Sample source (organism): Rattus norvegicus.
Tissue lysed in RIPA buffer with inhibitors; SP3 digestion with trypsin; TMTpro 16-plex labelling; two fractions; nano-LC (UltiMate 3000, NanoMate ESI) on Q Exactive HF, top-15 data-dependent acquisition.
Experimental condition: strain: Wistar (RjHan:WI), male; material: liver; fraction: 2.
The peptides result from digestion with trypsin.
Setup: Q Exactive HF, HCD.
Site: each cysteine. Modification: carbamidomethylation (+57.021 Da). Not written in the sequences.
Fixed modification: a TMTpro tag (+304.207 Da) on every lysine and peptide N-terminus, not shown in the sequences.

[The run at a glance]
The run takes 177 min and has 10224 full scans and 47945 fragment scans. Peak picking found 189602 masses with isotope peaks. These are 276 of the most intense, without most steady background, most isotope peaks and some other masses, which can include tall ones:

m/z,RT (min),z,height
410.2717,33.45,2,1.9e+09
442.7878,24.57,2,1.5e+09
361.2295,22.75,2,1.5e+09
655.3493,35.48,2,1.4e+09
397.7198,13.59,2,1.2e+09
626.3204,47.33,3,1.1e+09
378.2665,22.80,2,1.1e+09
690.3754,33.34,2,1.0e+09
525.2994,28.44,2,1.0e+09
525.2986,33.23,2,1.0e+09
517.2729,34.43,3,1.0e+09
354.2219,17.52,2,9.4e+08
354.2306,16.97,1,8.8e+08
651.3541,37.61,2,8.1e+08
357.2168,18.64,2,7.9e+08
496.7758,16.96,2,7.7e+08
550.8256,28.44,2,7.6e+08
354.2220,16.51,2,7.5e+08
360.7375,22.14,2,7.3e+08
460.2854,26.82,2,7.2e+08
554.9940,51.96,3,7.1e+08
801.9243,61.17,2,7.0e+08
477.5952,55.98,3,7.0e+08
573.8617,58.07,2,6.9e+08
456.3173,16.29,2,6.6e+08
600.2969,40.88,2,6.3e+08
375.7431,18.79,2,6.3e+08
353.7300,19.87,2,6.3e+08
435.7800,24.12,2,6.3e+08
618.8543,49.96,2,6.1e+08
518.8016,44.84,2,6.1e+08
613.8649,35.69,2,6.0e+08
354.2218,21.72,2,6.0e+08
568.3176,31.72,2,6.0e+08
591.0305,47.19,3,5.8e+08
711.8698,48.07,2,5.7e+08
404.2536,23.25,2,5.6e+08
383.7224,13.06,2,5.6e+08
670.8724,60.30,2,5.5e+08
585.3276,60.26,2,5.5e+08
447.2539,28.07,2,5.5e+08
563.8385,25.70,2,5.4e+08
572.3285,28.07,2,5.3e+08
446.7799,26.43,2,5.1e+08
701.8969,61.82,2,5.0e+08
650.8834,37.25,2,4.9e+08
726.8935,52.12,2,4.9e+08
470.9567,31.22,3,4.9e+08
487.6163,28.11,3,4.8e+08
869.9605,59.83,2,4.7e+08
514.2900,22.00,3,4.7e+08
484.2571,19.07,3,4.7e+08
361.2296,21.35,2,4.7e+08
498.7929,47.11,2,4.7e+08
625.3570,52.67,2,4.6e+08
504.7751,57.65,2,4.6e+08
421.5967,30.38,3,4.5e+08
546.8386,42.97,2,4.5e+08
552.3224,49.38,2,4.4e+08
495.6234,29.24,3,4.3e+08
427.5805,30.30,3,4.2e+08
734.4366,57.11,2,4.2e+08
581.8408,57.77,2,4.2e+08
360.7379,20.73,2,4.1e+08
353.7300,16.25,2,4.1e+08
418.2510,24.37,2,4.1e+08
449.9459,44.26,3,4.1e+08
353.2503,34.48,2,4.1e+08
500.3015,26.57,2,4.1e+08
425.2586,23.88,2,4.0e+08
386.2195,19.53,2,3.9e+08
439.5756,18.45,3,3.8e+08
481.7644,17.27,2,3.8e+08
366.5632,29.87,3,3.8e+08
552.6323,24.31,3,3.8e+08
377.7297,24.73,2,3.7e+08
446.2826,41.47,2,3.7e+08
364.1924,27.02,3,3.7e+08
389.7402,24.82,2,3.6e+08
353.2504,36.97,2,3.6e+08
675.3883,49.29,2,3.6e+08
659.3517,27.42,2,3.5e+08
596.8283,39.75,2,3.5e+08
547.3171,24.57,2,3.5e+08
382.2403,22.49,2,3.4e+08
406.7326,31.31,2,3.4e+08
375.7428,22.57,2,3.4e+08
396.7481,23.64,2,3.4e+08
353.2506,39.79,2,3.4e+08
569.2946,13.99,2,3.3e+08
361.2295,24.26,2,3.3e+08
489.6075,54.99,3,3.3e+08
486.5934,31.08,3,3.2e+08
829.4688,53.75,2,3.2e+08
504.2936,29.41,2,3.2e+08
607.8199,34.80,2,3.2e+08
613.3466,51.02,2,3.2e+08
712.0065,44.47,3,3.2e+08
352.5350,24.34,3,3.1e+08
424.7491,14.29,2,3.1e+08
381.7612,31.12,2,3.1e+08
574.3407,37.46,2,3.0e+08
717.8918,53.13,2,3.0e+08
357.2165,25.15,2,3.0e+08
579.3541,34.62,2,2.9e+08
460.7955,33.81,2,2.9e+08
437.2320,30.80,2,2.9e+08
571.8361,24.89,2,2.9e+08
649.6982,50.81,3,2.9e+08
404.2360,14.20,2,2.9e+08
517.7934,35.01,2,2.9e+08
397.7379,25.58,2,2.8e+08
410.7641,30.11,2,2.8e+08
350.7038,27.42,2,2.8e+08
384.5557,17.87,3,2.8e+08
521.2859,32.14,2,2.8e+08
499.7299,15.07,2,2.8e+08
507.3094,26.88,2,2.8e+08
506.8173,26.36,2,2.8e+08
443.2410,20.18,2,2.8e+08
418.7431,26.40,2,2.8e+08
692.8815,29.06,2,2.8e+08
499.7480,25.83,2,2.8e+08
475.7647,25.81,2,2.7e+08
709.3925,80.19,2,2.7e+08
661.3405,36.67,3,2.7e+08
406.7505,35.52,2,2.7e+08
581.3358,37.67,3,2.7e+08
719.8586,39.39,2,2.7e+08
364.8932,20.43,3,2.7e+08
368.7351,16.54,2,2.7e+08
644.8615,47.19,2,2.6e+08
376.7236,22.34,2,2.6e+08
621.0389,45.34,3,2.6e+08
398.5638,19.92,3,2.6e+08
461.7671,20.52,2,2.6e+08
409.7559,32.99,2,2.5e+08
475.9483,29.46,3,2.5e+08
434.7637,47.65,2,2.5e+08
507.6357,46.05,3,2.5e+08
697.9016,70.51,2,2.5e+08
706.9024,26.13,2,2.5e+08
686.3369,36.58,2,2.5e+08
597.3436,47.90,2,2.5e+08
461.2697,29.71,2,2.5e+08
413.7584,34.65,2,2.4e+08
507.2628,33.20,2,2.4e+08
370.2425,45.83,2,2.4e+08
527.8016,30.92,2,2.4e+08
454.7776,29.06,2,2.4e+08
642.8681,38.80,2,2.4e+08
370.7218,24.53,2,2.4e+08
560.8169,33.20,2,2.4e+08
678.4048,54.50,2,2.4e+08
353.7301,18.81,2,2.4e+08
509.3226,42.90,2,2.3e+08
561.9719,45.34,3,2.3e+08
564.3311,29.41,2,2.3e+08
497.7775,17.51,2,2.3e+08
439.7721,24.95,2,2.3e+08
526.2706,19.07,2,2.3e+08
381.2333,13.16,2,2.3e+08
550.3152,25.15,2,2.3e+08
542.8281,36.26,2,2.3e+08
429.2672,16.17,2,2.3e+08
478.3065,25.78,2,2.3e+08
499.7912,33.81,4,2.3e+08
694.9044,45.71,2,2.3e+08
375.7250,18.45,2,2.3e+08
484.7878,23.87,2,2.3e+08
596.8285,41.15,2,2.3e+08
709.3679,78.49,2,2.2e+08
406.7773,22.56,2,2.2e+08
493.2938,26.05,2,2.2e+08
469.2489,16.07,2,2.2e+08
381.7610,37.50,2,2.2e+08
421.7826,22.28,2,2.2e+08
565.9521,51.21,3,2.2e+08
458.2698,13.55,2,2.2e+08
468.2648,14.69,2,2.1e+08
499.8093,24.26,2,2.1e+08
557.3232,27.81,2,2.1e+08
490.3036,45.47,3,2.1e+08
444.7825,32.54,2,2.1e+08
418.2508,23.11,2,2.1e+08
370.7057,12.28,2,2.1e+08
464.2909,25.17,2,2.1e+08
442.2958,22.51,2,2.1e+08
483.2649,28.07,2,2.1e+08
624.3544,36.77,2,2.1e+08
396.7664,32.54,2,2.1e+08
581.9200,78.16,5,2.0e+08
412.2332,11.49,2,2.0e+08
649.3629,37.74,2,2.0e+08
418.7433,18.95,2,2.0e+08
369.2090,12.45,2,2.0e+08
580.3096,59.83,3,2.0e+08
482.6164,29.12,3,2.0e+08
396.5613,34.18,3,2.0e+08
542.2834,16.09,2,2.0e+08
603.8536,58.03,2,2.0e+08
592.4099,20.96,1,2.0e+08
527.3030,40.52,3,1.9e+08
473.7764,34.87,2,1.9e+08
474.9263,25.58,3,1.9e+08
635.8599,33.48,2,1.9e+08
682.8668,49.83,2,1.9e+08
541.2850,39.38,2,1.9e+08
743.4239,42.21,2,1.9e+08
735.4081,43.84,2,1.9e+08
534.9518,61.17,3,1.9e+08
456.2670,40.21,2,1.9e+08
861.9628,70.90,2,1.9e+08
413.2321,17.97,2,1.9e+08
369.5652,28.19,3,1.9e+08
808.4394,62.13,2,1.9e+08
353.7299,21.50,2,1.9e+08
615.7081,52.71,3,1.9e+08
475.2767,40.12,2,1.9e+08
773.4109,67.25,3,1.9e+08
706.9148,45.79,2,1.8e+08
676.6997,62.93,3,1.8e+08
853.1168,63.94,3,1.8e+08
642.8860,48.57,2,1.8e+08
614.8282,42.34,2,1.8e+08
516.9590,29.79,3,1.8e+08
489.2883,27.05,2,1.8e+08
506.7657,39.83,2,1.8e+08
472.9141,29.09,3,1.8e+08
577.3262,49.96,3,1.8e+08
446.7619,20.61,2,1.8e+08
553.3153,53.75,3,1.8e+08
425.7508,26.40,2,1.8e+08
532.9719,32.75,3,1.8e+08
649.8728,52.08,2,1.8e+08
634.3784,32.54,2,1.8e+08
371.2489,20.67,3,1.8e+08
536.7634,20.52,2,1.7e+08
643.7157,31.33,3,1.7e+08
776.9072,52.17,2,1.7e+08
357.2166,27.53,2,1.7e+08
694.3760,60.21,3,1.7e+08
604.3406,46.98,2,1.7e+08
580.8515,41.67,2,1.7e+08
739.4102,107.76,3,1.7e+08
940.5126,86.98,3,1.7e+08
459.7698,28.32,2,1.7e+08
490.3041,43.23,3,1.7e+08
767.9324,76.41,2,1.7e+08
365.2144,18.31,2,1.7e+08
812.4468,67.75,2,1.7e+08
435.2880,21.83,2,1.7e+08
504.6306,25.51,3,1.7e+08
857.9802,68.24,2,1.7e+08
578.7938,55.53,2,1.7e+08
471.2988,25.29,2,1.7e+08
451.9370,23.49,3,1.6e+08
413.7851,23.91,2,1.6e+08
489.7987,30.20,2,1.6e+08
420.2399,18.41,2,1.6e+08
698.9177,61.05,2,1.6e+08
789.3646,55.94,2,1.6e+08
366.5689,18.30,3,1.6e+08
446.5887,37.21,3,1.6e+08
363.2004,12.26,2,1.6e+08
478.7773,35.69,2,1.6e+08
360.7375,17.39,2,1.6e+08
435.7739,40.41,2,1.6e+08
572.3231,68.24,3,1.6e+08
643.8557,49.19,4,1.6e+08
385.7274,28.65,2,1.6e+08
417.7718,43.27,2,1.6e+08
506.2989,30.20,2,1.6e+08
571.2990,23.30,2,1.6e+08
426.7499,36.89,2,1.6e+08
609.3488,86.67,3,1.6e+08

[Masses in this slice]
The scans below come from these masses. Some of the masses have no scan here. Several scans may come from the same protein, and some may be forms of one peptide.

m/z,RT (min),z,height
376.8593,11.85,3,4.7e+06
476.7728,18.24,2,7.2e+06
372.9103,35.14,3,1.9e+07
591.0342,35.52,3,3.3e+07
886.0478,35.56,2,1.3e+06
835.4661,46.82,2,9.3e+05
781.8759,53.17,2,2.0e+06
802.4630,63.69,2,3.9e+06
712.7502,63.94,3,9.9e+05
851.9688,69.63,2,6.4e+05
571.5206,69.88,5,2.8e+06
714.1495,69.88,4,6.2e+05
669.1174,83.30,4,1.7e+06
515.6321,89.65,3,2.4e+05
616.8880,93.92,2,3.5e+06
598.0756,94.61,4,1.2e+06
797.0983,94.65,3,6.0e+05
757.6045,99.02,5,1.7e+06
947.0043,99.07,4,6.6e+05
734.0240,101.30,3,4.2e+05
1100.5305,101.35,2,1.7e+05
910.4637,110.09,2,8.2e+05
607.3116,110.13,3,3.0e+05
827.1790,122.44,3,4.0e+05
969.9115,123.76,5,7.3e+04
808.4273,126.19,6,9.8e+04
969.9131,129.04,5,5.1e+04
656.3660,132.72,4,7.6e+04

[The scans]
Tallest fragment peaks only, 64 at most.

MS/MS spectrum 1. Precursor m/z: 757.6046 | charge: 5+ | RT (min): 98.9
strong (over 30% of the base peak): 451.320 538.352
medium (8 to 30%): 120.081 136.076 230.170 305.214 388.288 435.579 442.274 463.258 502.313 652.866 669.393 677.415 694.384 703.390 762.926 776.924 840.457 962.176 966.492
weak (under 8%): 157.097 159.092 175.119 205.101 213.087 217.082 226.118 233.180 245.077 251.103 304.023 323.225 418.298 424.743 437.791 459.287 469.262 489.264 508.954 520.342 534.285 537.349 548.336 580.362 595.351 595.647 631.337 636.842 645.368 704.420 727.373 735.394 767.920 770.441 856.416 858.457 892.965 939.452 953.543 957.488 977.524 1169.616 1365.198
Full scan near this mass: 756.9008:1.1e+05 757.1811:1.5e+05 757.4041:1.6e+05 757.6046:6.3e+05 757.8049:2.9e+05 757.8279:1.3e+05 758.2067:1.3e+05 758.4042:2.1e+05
Proposed peptides:
#1 HKEWDTFYSEILGRPTTVDETMSK picked at isotope +1, 0.99
Fragment matches:
ion	m/z
Imm-F	120.081
Imm-Y	136.076
Imm-W	159.092
DT internal	217.082
DE internal	245.077
YS internal	251.103
tag ion	305.214
b5 3+	435.579
b2 2+	437.791
b1	442.274
y1	451.320
b6 3+	469.262
b3 2+	502.313
y2-H2O	520.342
y2	538.352
b4 2+	595.351
b5 2+	652.866
y3	669.393
b6-H2O 2+	694.384
b6 2+	703.390
b7-H2O 2+	767.920
y4	770.441
b7 2+	776.924
b8 2+	858.457
b9-H2O 2+	892.965
b10-H2O 2+	957.488
b19 3+	962.176
b10 2+	966.492

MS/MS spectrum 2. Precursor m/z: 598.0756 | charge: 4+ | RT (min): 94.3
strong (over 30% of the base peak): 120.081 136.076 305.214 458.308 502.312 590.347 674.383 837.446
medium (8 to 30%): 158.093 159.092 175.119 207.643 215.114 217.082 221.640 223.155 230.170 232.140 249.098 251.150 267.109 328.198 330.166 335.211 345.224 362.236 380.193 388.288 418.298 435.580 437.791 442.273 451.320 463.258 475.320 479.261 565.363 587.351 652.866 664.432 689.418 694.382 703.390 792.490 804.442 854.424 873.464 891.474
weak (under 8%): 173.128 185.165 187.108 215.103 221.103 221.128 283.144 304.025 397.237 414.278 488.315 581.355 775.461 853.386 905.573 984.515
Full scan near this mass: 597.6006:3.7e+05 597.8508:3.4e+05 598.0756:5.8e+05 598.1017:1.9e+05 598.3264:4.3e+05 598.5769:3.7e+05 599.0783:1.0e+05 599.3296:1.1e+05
Proposed peptides:
#1 HKEWDTFYSEILGR, 0.99
Fragment matches:
ion	m/z
Imm-F	120.081
Imm-Y	136.076
y1-NH3	158.093
Imm-W	159.092
y1	175.119
y2-NH3	215.114
DT internal	217.082
b1 2+	221.640
y2	232.140
tag ion	305.214
y3-NH3	328.198
SEI internal	330.166
b3 3+	335.211
y3	345.224
b4 3+	397.237
a1	414.278
b5 3+	435.580
b2 2+	437.791
b1	442.273
y4	458.308
b3 2+	502.312
y5	587.351
b5 2+	652.866
y6	674.383
b6-H2O 2+	694.382
b6 2+	703.390
y7	837.446
y8	984.515

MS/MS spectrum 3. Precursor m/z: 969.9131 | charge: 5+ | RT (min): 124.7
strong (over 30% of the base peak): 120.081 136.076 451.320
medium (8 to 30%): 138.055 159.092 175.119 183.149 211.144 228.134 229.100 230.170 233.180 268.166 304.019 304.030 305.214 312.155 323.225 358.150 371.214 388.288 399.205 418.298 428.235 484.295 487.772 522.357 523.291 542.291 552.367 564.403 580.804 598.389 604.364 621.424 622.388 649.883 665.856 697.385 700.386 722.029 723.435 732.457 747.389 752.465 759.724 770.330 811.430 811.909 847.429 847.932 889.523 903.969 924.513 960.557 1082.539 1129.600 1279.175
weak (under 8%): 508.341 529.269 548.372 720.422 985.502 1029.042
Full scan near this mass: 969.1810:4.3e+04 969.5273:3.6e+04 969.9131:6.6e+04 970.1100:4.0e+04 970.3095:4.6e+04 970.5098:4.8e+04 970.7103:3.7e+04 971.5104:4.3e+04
Proposed peptides:
#1 AFVTHGGAN[Deamidated]GLYEAIYHGIPMIGIPLFGDQPDNIAHMVAK picked at isotope +1, 0.90
Fragment matches:
ion	m/z
Imm-F	120.081
Imm-Y	136.076
IP-CO internal	183.149
IP internal	211.144
NI internal	228.134
PM internal	229.100
GIP internal	268.166
tag ion	305.214
YHG internal	358.150
GIPM internal	399.205
y1	451.320
b7 2+	487.772
y2	522.357
b8 2+	523.291
b9 2+	580.804
y3	621.424
b3	622.388
b11 2+	665.856
y10 2+	700.386
b18 3+	722.029
b4	723.435
b12 2+	747.389
y4	752.465
b19 3+	759.724
b13 2+	811.909
b14 2+	847.429
b14 2+ isotope	847.932
y5	889.523
b15 2+	903.969
y6	960.557
b16 2+	985.502
y16 2+	1029.042
b18 2+	1082.539

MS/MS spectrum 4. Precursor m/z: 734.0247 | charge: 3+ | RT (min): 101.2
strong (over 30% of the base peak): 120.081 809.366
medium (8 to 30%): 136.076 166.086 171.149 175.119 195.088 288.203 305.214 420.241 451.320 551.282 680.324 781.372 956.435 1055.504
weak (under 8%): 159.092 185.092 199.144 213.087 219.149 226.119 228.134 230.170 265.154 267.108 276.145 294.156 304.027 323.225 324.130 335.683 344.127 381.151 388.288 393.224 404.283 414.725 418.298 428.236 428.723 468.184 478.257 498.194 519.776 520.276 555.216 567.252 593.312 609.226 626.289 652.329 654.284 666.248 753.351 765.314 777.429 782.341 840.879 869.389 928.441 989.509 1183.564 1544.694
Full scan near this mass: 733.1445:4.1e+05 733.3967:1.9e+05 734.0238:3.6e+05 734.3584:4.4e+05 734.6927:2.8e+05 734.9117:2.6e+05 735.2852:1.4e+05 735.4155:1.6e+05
Proposed peptides:
#1 DMEEFVQSSGEHGVVVF, 0.99
Fragment matches:
ion	m/z
Imm-F	120.081
y1	166.086
VV-CO internal	171.149
HG internal	195.088
VV internal	199.144
VQ internal	228.134
y2	265.154
EH internal	267.108
HGV internal	294.156
tag ion	305.214
GEH internal	324.130
GEHG internal	381.151
HGVV internal	393.224
b1	420.241
b2	551.282
a3	652.329
b3	680.324
a4	781.372
b4	809.366
b12 2+	840.879
b13 2+	869.389
a5	928.441
b5	956.435
b6	1055.504
b7	1183.564

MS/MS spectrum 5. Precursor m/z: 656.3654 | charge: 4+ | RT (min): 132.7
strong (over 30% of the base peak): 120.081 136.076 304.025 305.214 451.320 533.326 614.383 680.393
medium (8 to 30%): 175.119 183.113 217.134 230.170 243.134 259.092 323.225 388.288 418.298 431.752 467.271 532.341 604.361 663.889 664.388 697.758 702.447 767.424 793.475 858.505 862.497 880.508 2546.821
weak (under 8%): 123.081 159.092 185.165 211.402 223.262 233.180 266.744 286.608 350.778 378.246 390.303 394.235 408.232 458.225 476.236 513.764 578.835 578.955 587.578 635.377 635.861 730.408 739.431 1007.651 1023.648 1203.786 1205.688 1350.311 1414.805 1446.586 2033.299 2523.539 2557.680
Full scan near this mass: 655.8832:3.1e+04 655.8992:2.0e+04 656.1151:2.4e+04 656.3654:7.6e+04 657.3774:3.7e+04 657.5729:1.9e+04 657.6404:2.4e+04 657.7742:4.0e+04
Proposed peptides:
#1 LDFLSALEEVIDNPFYK picked at isotope +1, 0.99
Fragment matches:
ion	m/z
Imm-F	120.081
Imm-Y	136.076
LE internal	243.134
EE internal	259.092
tag ion	305.214
a1	390.303
b1	418.298
y1	451.320
b2	533.326
y2	614.383
b3	680.393
b4	793.475
y4	858.505
b5-H2O	862.497
b5	880.508

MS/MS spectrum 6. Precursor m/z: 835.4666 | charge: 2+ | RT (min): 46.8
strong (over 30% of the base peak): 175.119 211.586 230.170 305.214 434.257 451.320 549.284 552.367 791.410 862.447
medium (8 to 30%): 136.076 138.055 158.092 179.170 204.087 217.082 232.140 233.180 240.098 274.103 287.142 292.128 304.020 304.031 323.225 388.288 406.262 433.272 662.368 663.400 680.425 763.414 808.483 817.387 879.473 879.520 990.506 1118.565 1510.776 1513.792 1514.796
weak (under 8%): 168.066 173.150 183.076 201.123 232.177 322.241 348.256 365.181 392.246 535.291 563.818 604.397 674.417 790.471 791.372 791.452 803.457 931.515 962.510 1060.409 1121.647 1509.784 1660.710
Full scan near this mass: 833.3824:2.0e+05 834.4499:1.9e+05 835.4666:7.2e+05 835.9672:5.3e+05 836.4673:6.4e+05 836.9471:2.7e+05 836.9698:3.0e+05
Proposed peptides:
#1 EDLEAQQTK, 0.99
Fragment matches:
ion	m/z
tag ion	305.214
a1	406.262
b1	434.257
y1	451.320
b2	549.284
y2	552.367
b3	662.368
y3-NH3	663.400
y3	680.425
a4	763.414
y4-H2O	790.471
b4	791.410
y4-NH3	791.452
y4	808.483
b5	862.447
y5	879.520
a6	962.510
b6	990.506
b7	1118.565
y7	1121.647

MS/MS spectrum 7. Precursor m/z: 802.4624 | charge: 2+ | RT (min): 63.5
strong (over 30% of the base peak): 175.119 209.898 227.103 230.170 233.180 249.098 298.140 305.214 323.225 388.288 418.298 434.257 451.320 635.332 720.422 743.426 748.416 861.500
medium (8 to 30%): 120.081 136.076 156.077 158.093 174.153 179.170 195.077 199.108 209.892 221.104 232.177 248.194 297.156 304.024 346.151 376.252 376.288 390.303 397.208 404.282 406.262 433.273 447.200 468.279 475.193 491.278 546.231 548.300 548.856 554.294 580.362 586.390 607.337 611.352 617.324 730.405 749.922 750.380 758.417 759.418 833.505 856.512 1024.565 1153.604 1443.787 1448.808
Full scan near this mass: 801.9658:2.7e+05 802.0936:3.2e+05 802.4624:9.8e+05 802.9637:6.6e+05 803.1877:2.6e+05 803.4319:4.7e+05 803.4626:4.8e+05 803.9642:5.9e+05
Proposed peptides:
#1 EGGSLIYEK, 0.99
Fragment matches:
ion	m/z
Imm-Y	136.076
tag ion	305.214
a1	406.262
b1	434.257
y1	451.320
b2	491.278
b3	548.300
y2	580.362
a4	607.337
b4-H2O	617.324
b4	635.332
a5	720.422
b5-H2O	730.405
y3	743.426
b5	748.416
a6	833.505
y4	856.512
b6	861.500
b7	1024.565
b8	1153.604

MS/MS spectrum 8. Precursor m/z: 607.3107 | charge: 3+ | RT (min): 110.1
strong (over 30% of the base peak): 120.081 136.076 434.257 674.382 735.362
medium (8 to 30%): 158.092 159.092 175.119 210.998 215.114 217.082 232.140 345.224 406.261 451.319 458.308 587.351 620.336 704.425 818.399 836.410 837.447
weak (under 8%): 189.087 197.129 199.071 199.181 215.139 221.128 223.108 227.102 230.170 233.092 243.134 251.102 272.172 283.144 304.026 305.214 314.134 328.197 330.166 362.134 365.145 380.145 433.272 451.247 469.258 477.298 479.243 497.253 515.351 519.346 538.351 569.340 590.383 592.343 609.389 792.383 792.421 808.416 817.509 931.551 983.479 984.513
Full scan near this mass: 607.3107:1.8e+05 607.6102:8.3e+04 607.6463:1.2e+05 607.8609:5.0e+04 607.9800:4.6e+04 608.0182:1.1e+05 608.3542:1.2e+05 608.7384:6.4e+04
Relative to scan 2, the neutral mass is about 569.36 Da lighter. Shared peaks include that scan's y1, y2, y3, y4, y5, y6, y7 and y8.
Proposed peptides:
#1 EWDTFYSEILGR, 0.99
Fragment matches:
ion	m/z
Imm-F	120.081
Imm-Y	136.076
y1-NH3	158.092
Imm-W	159.092
y1	175.119
DT-CO internal	189.087
DT-H2O internal	199.071
y2-NH3	215.114
EI-CO internal	215.139
DT internal	217.082
YS-CO internal	223.108
y2	232.140
YS-H2O internal	233.092
EI internal	243.134
YS internal	251.102
tag ion	305.214
y3-NH3	328.197
SEI internal	330.166
y3	345.224
YSE-H2O internal	362.134
YSE internal	380.145
a1	406.261
b1	434.257
y4	458.308
y5-H2O	569.340
y5	587.351
a2	592.343
b2	620.336
y6	674.382
b3	735.362
a4	808.416
b4-H2O	818.399
b4	836.410
y7	837.447
b5	983.479
y8	984.513

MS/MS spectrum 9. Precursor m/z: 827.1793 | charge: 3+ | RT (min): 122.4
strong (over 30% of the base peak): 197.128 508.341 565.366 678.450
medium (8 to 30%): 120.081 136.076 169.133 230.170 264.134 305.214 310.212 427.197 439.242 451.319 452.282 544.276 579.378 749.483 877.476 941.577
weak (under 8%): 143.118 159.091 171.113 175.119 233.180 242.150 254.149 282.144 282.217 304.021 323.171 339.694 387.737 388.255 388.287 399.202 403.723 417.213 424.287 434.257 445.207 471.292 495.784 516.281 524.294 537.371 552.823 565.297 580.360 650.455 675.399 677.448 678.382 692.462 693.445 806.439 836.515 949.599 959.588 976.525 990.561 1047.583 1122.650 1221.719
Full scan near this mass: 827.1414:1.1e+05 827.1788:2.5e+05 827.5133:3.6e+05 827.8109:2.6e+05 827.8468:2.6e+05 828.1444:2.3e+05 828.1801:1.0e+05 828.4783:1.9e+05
Proposed peptides:
#1 FILPPSYVPVILSGLAGK, 0.99
Fragment matches:
ion	m/z
Imm-F	120.081
Imm-Y	136.076
GL-CO internal	143.118
VP-CO internal	169.133
GL internal	171.113
VP internal	197.128
GLA internal	242.150
PPS-H2O internal	264.134
PPS internal	282.144
tag ion	305.214
PVI internal	310.212
a1	424.287
PPSY internal	445.207
y1	451.319
b1	452.282
y2	508.341
a2	537.371
PPSYV internal	544.276
b2	565.366
y3	579.378
a3	650.455
b3	678.450
y4	692.462
y5	749.483
y6	836.515
b6-H2O	941.577
y7	949.599
b6	959.588
b7	1122.650
b8	1221.719

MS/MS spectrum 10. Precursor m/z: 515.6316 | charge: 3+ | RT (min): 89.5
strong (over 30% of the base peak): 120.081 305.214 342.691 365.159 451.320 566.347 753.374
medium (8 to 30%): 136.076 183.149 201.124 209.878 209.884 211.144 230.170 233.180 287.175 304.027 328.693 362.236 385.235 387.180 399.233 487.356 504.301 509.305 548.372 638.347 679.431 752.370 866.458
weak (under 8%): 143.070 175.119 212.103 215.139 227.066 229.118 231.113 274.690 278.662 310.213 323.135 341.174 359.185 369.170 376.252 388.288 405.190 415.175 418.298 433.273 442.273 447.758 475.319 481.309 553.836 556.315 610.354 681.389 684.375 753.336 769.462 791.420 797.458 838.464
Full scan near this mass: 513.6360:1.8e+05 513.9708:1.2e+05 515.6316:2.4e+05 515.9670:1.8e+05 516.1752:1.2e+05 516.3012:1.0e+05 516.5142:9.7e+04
Proposed peptides:
#1 GFEDLLDK, 0.99
Fragment matches:
ion	m/z
Imm-F	120.081
tag ion	305.214
b1	362.236
y1	451.320
a2	481.309
b2	509.305
y2	566.347
a3	610.354
b3	638.347
y3	679.431
b4	753.374
a5	838.464
b5	866.458

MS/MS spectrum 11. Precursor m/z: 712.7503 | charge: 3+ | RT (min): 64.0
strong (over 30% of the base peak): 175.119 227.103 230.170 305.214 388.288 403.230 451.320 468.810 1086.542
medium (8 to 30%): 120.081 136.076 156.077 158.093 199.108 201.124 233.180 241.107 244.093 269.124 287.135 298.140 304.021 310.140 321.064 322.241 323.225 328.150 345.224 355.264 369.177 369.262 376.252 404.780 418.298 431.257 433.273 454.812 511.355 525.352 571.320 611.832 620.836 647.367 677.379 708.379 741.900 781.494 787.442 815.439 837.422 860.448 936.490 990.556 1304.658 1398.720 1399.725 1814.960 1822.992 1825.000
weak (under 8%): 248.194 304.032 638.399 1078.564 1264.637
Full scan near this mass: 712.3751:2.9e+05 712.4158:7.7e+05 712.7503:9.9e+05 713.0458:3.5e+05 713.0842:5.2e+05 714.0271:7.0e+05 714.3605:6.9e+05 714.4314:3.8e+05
Proposed peptides:
#1 KAQLPETIQDVER picked at isotope +1, 0.99
Fragment matches:
ion	m/z
y1-NH3	158.093
y1	175.119
y2-NH3	287.135
tag ion	305.214
PET-H2O internal	310.140
PET internal	328.150
b1 2+	369.262
y3	403.230
b2 2+	404.780
b3 2+	468.810
b4 2+	525.352
b6 2+	638.399
y7	860.448
y9	1086.542
y12	1398.720
y12 isotope	1399.725

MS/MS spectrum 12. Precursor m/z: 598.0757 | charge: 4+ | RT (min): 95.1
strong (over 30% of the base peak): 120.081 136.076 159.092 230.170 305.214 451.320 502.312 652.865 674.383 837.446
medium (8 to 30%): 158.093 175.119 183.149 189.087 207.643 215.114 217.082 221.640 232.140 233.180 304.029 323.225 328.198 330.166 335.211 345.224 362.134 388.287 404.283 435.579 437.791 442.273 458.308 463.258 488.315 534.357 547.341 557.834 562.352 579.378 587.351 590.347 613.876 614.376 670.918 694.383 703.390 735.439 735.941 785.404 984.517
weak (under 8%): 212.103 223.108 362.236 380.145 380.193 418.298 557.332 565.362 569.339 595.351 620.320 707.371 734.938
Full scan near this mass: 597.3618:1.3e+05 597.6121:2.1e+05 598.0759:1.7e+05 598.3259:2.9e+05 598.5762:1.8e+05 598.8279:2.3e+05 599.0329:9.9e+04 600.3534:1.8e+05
The same precursor as scan 2. Shared peaks include that scan's y1, y2, y3, y4, y5, y6, y7 and y8.
Proposed peptides:
#1 HKEWDTFYSEILGR, 0.99
Fragment matches:
ion	m/z
Imm-F	120.081
Imm-Y	136.076
y1-NH3	158.093
Imm-W	159.092
y1	175.119
DT-CO internal	189.087
y2-NH3	215.114
DT internal	217.082
b1 2+	221.640
y2	232.140
tag ion	305.214
y3-NH3	328.198
SEI internal	330.166
b3 3+	335.211
y3	345.224
YSE-H2O internal	362.134
YSE internal	380.145
b5 3+	435.579
b2 2+	437.791
b1	442.273
y4	458.308
b3 2+	502.312
KE-CO internal	534.357
KE internal	562.352
y5-H2O	569.339
y5	587.351
b4 2+	595.351
b5 2+	652.865
y6	674.383
b6-H2O 2+	694.383
b6 2+	703.390
y7	837.446
y8	984.517

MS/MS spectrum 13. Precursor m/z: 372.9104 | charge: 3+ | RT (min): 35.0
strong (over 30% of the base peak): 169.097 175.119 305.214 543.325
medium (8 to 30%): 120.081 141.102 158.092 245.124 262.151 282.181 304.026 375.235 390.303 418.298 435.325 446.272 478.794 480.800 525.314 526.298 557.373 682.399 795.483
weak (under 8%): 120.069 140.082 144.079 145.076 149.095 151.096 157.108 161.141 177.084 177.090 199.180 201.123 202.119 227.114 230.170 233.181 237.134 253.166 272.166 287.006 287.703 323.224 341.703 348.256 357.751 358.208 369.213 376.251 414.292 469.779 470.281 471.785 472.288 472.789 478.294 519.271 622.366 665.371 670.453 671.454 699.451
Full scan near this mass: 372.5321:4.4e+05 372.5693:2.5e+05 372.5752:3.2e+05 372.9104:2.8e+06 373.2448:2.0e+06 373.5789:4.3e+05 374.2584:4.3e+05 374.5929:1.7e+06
Proposed peptides:
#1 LRPASLR, 0.40
#2 LRPASIR, 0.40
Leucine and isoleucine cannot be told apart here.
Fragment matches (top candidate):
ion	m/z
PA-CO internal	141.102
y1-H2O	157.108
y1-NH3	158.092
PA internal	169.097
y1	175.119
SL internal	201.123
y5 2+	272.166
b2 2+	287.703
tag ion	305.214
y6-NH3 2+	341.703
y3-NH3	358.208
PASL internal	369.213
y3	375.235
a1	390.303
b1	418.298
y4	446.272
y5-H2O	525.314
y5-NH3	526.298
y5	543.325
b2-NH3	557.373
b3	671.454
y6-NH3	682.399

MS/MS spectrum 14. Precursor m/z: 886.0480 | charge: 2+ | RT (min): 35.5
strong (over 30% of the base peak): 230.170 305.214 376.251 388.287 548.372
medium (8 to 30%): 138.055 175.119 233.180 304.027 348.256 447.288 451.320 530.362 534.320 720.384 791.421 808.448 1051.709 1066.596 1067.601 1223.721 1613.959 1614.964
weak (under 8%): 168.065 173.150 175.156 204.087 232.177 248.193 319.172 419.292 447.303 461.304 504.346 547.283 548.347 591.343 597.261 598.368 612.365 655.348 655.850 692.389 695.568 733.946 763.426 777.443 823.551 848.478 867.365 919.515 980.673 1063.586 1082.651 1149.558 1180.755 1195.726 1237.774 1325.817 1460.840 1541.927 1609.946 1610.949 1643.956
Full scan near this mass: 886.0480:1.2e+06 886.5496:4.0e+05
Proposed peptides:
#1 AASGEAKPK, 0.99
Fragment matches:
ion	m/z
tag ion	305.214
a1	348.256
b1	376.251
a2	419.292
b2	447.288
y1	451.320
AK internal	504.346
y2-H2O	530.362
b3	534.320
y2	548.372
b4	591.343
b7 2+	612.365
a5	692.389
b5	720.384
a6	763.426
b6	791.421
y3	980.673
y4	1051.709
y5	1180.755
a7	1195.726
b7	1223.721
y6	1237.774

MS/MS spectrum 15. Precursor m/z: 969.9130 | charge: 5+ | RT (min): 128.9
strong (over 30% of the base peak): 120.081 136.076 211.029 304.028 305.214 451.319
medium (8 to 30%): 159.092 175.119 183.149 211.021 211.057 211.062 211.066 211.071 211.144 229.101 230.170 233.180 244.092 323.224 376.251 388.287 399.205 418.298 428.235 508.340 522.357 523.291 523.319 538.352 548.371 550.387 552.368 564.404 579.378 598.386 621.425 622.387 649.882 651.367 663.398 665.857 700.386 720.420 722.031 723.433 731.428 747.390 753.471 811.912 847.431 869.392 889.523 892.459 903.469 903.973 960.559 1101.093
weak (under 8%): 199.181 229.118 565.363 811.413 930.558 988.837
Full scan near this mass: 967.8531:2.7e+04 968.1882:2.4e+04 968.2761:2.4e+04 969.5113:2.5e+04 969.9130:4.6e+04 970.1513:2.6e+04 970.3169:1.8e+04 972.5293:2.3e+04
Proposed peptides:
#1 AFVTHGGAN[Deamidated]GLYEAIYHGIPMIGIPLFGDQPDNIAHMVAK picked at isotope +1, 0.90
Fragment matches:
ion	m/z
Imm-F	120.081
Imm-Y	136.076
IP-CO internal	183.149
IP internal	211.144
PM internal	229.101
DQ internal	244.092
tag ion	305.214
b1	376.251
GIPM internal	399.205
y1	451.319
y2	522.357
b8 2+	523.291
b2	523.319
y3	621.425
b3	622.387
b11 2+	665.857
y10 2+	700.386
b18 3+	722.031
b4	723.433
b12 2+	747.390
b13 2+	811.912
b14 2+	847.431
y5	889.523
b23 3+	892.459
b15 2+	903.973
y6	960.559

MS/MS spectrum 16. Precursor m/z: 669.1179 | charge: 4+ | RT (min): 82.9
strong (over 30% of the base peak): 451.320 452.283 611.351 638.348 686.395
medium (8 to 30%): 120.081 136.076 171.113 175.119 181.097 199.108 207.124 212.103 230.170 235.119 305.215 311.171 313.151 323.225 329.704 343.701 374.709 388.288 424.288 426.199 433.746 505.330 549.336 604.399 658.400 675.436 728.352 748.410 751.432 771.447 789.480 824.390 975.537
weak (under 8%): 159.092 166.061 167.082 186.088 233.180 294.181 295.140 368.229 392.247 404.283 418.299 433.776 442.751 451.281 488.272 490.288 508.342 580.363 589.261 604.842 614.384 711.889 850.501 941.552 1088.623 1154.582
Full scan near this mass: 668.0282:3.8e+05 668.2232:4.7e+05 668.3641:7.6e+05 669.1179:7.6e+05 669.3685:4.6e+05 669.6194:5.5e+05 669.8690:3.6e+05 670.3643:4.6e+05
Proposed peptides:
#1 FPHPTLPNVDYIGGLHCK, 0.99
Fragment matches:
ion	m/z
Imm-F	120.081
Imm-Y	136.076
IG internal	171.113
PT-H2O internal	181.097
PT internal	199.108
PH-CO internal	207.124
PN internal	212.103
PH internal	235.119
tag ion	305.215
PNV internal	311.171
b3 2+	343.701
y3 2+	374.709
a1	424.288
PNVD internal	426.199
b5-H2O 2+	433.746
b5 2+	442.751
y1	451.320
b1	452.283
y6 2+	488.272
b6-H2O 2+	490.288
b2	549.336
PNVDY internal	589.261
b8 2+	604.842
y2	611.351
a3	658.400
b3	686.395
b10 2+	711.889
y3	748.410
y6	975.537
y7	1088.623

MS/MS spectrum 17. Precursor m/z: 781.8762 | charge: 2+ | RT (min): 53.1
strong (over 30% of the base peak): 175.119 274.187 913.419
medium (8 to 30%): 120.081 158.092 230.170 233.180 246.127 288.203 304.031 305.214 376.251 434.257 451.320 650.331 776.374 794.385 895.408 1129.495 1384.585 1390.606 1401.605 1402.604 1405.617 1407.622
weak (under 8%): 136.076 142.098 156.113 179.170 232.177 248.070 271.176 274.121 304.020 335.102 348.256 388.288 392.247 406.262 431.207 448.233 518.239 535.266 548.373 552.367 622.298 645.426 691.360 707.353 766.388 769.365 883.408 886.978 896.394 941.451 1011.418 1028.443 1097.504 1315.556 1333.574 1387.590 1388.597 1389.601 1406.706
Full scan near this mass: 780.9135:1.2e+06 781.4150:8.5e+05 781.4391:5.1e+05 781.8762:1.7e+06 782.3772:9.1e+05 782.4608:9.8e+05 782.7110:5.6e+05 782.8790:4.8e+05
Proposed peptides:
#1 ETDGSFSSCLR, 0.99
Fragment matches:
ion	m/z
Imm-F	120.081
y1-NH3	158.092
y1	175.119
CL-CO internal	246.127
SC internal	248.070
y2-NH3	271.176
CL internal	274.121
y2	288.203
tag ion	305.214
SSC internal	335.102
a1	406.262
y3-NH3	431.207
b1	434.257
y3	448.233
y4-NH3	518.239
y4	535.266
y5	622.298
b3	650.331
b4	707.353
a5	766.388
y6	769.365
b5-H2O	776.374
b5	794.385
y8-H2O	895.408
y8-NH3	896.394
y8	913.419
b6	941.451
y9-NH3	1011.418
y9	1028.443
b8-H2O	1097.504
y10	1129.495

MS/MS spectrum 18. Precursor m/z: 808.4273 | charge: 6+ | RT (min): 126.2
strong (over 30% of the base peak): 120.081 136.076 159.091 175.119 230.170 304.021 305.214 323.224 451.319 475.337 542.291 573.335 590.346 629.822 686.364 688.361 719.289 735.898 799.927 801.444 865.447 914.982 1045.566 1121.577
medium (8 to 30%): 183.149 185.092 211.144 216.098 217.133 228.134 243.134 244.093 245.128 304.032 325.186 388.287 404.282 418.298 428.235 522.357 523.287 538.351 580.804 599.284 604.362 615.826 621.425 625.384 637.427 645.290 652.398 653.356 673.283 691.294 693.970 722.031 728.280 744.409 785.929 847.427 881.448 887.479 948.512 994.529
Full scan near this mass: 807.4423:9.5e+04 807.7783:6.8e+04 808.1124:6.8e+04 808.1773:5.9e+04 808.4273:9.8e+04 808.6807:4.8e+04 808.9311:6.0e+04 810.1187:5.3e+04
Proposed peptides:
#1 AFVTHGGAN[Deamidated]GLYEAIYHGIPMIGIPLFGDQPDNIAHMVAK picked at isotope +1, 0.50
Fragment matches:
ion	m/z
Imm-F	120.081
Imm-Y	136.076
GAN[Deamidated] internal	244.093
tag ion	305.214
y1	451.319
y2	522.357
b8 2+	523.287
b9 2+	580.804
y3	621.425
y16 3+	686.364
b18 3+	722.031
b14 2+	847.427
b8	1045.566

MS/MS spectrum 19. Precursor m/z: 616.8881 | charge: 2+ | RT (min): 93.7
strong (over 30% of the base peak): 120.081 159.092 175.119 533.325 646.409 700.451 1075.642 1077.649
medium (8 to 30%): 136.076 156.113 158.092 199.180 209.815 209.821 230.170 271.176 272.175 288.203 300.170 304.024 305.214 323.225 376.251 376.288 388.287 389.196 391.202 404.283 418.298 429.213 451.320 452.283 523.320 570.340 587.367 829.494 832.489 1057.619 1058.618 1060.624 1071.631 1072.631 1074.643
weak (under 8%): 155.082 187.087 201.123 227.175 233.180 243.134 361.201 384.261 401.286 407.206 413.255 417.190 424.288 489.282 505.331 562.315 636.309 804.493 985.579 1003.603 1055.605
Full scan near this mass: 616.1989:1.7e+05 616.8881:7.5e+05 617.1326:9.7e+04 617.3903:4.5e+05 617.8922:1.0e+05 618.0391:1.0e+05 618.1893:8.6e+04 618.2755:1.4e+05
Proposed peptides:
#1 VEIWLIR, 0.90
Fragment matches:
ion	m/z
y1-NH3	158.092
Imm-W	159.092
y1	175.119
LI-CO internal	199.180
LI internal	227.175
EI internal	243.134
y2-NH3	271.176
IW-CO internal	272.175
y2	288.203
IW internal	300.170
tag ion	305.214
a1	376.288
y3-NH3	384.261
y3	401.286
b1	404.283
IWL internal	413.255
EIW internal	429.213
a2	505.331
b2	533.325
y4-NH3	570.340
y4	587.367
b3	646.409
y5	700.451
a4	804.493
y6	829.494
b4	832.489

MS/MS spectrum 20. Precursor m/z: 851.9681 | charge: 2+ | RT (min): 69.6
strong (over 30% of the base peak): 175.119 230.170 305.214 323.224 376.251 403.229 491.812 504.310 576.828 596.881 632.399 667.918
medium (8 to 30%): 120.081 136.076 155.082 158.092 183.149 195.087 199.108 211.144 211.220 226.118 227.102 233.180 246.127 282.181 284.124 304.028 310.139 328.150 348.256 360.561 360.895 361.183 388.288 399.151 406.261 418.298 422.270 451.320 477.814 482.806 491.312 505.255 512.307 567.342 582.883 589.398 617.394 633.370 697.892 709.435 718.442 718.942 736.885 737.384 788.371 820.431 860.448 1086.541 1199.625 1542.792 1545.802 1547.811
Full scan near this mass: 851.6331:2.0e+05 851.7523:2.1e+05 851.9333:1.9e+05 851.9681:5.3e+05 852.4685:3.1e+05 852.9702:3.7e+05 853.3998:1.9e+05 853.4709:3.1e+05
Proposed peptides:
#1 AQLPETIQDVER, 0.99
Fragment matches:
ion	m/z
y1-NH3	158.092
y1	175.119
tag ion	305.214
PET-H2O internal	310.139
PET internal	328.150
a1	348.256
b1	376.251
y3	403.229
b2	504.310
a3	589.398
b3	617.394
y7	860.448
y9	1086.541
y10	1199.625

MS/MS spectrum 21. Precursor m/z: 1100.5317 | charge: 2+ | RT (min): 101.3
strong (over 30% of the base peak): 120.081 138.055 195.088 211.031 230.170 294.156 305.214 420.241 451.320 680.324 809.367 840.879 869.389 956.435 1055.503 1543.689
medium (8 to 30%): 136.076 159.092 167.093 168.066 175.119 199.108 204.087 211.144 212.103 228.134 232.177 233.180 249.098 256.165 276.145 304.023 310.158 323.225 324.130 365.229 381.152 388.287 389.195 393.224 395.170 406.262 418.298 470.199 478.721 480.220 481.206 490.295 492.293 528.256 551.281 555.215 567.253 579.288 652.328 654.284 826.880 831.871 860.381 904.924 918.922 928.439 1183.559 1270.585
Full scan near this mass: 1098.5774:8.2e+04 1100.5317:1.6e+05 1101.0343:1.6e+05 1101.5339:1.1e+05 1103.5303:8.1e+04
The same neutral mass as scan 4, at another charge and at about the same time. The peaks in common include scan 4's b2, b3, b4, b5, b6, b7, b12 2+ and b13 2+.
Proposed peptides:
#1 DMEEFVQSSGEHGVVVF, 0.99
Fragment matches:
ion	m/z
Imm-F	120.081
HG-CO internal	167.093
HG internal	195.088
VQ internal	228.134
GVV internal	256.165
HGV internal	294.156
tag ion	305.214
GEH internal	324.130
GEHG internal	381.152
HGVV internal	393.224
b1	420.241
b2	551.281
a3	652.328
b3	680.324
b4	809.367
b12-H2O 2+	831.871
b12 2+	840.879
b13-H2O 2+	860.381
b13 2+	869.389
b14 2+	918.922
a5	928.439
b5	956.435
b6	1055.503
b7	1183.559
b8	1270.585
b11	1543.689

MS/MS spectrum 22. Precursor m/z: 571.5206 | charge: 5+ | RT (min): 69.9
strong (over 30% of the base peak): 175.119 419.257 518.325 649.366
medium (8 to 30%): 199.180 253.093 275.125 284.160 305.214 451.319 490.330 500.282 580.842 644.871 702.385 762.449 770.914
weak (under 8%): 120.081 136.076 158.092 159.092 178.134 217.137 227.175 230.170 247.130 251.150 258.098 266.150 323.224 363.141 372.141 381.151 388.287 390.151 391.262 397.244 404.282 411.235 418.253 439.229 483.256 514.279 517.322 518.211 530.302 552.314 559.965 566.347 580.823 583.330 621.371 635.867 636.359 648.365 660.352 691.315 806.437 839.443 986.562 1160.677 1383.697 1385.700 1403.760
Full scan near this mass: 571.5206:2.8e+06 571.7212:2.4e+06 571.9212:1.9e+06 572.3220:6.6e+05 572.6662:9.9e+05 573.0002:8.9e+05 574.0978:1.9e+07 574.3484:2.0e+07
Proposed peptides:
#1 NVMLLSTIHHDQPMKPLDR, 0.99
Fragment matches:
ion	m/z
y1-NH3	158.092
y1	175.119
LL-CO internal	199.180
LL internal	227.175
HH-CO internal	247.130
IH internal	251.150
HD internal	253.093
HH internal	275.125
tag ion	305.214
HDQ internal	381.151
HHD internal	390.151
a1	391.262
b1	419.257
STIH internal	439.229
y4-NH3	483.256
a2	490.330
y4	500.282
y10 3+	514.279
HHDQ internal	518.211
b2	518.325
y11 3+	559.965
y7 2+	580.842
a3	621.371
y8-H2O 2+	635.867
y8-NH3 2+	636.359
y8 2+	644.871
b3	649.366
y14 3+	660.352
y9 2+	702.385
b4	762.449
y10 2+	770.914
y11 2+	839.443
PMKPLD internal	986.562
y7	1160.677
y9	1403.760

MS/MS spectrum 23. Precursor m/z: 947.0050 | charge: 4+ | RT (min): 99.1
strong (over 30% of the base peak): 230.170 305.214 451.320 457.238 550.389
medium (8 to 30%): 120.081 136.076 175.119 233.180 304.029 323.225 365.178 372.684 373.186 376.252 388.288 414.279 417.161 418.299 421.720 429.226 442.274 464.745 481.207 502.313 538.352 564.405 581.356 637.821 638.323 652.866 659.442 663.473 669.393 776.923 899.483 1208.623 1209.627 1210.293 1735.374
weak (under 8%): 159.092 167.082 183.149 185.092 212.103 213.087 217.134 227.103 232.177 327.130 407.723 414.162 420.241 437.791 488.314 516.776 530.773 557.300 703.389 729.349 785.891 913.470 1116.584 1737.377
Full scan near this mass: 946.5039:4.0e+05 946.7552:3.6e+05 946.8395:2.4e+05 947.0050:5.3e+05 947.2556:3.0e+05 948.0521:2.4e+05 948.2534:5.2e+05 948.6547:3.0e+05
Proposed peptides:
#1 HKEWDTFYSEILGRPTTVDETMSK picked at isotope +2, 0.90
Fragment matches:
ion	m/z
Imm-F	120.081
Imm-Y	136.076
Imm-W	159.092
tag ion	305.214
a1	414.279
b2 2+	437.791
b1	442.274
y1	451.320
b3 2+	502.313
y2	538.352
b5 2+	652.866
y3	669.393
b6 2+	703.389
b7 2+	776.923
y5	899.483

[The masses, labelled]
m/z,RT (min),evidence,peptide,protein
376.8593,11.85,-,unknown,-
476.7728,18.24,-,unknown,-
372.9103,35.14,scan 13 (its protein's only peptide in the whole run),LRPASLR (only a guess),"Dlec1, if the peptide is right (rests on one peptide)"
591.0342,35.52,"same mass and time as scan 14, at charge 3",AASGEAKPK,H1-4
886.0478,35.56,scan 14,AASGEAKPK,H1-4
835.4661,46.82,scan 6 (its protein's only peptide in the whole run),EDLEAQQTK,Ccdc51 (rests on one peptide)
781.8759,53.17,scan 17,ETDGSFSSCLR,Slc22a7
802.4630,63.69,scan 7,EGGSLIYEK,Slc38a4
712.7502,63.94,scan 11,KAQLPETIQDVER picked at isotope +1,Slc22a7
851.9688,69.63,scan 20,AQLPETIQDVER,Slc22a7
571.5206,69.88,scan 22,NVMLLSTIHHDQPMKPLDR,Ugt2b
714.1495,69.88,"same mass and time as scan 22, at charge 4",NVMLLSTIHHDQPMKPLDR,Ugt2b
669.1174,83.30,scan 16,FPHPTLPNVDYIGGLHCK,Ugt2b
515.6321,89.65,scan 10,GFEDLLDK,Slc22a7
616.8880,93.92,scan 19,VEIWLIR,Ugt2b
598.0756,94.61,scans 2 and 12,HKEWDTFYSEILGR,Ugt2b
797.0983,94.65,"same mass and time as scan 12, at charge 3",HKEWDTFYSEILGR,Ugt2b
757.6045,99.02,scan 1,HKEWDTFYSEILGRPTTVDETMSK picked at isotope +1,Ugt2b
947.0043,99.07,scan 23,HKEWDTFYSEILGRPTTVDETMSK picked at isotope +2,Ugt2b
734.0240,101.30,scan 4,DMEEFVQSSGEHGVVVF,Ugt2b
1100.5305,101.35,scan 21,DMEEFVQSSGEHGVVVF,Ugt2b
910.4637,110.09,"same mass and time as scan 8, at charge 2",EWDTFYSEILGR,Ugt2b
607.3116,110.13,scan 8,EWDTFYSEILGR,Ugt2b
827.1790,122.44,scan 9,FILPPSYVPVILSGLAGK,Ugt2b
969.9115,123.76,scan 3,AFVTHGGAN[Deamidated]GLYEAIYHGIPMIGIPLFGDQPDNIAHMVAK picked at isotope +1,Ugt2b
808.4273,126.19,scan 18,AFVTHGGAN[Deamidated]GLYEAIYHGIPMIGIPLFGDQPDNIAHMVAK picked at isotope +1 (uncertain),"Ugt2b, if the peptide is right"
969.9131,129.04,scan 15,AFVTHGGAN[Deamidated]GLYEAIYHGIPMIGIPLFGDQPDNIAHMVAK picked at isotope +1,Ugt2b
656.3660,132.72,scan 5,LDFLSALEEVIDNPFYK picked at isotope +1,Ugt2b

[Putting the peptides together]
- Scans 1, 2, 3, 4, 5, 8, 9, 12, 15, 16, 19, 21, 22 and 23: 10 peptides of UDP-glucuronosyltransferase 2B2 (Ugt2b, P08541). These scans cover residues 188-205, 230-260, 267-284, 292-308, 371-410, 424-440 and 442-460 of its 530 residues. Scan 18 may belong here too.
- Scans 10, 11, 17 and 20: 4 peptides of Solute carrier family 22 member 7 (Slc22a7, Q5RLM2). These scans cover residues 2-9, 72-82 and 515-527 of its 535 residues.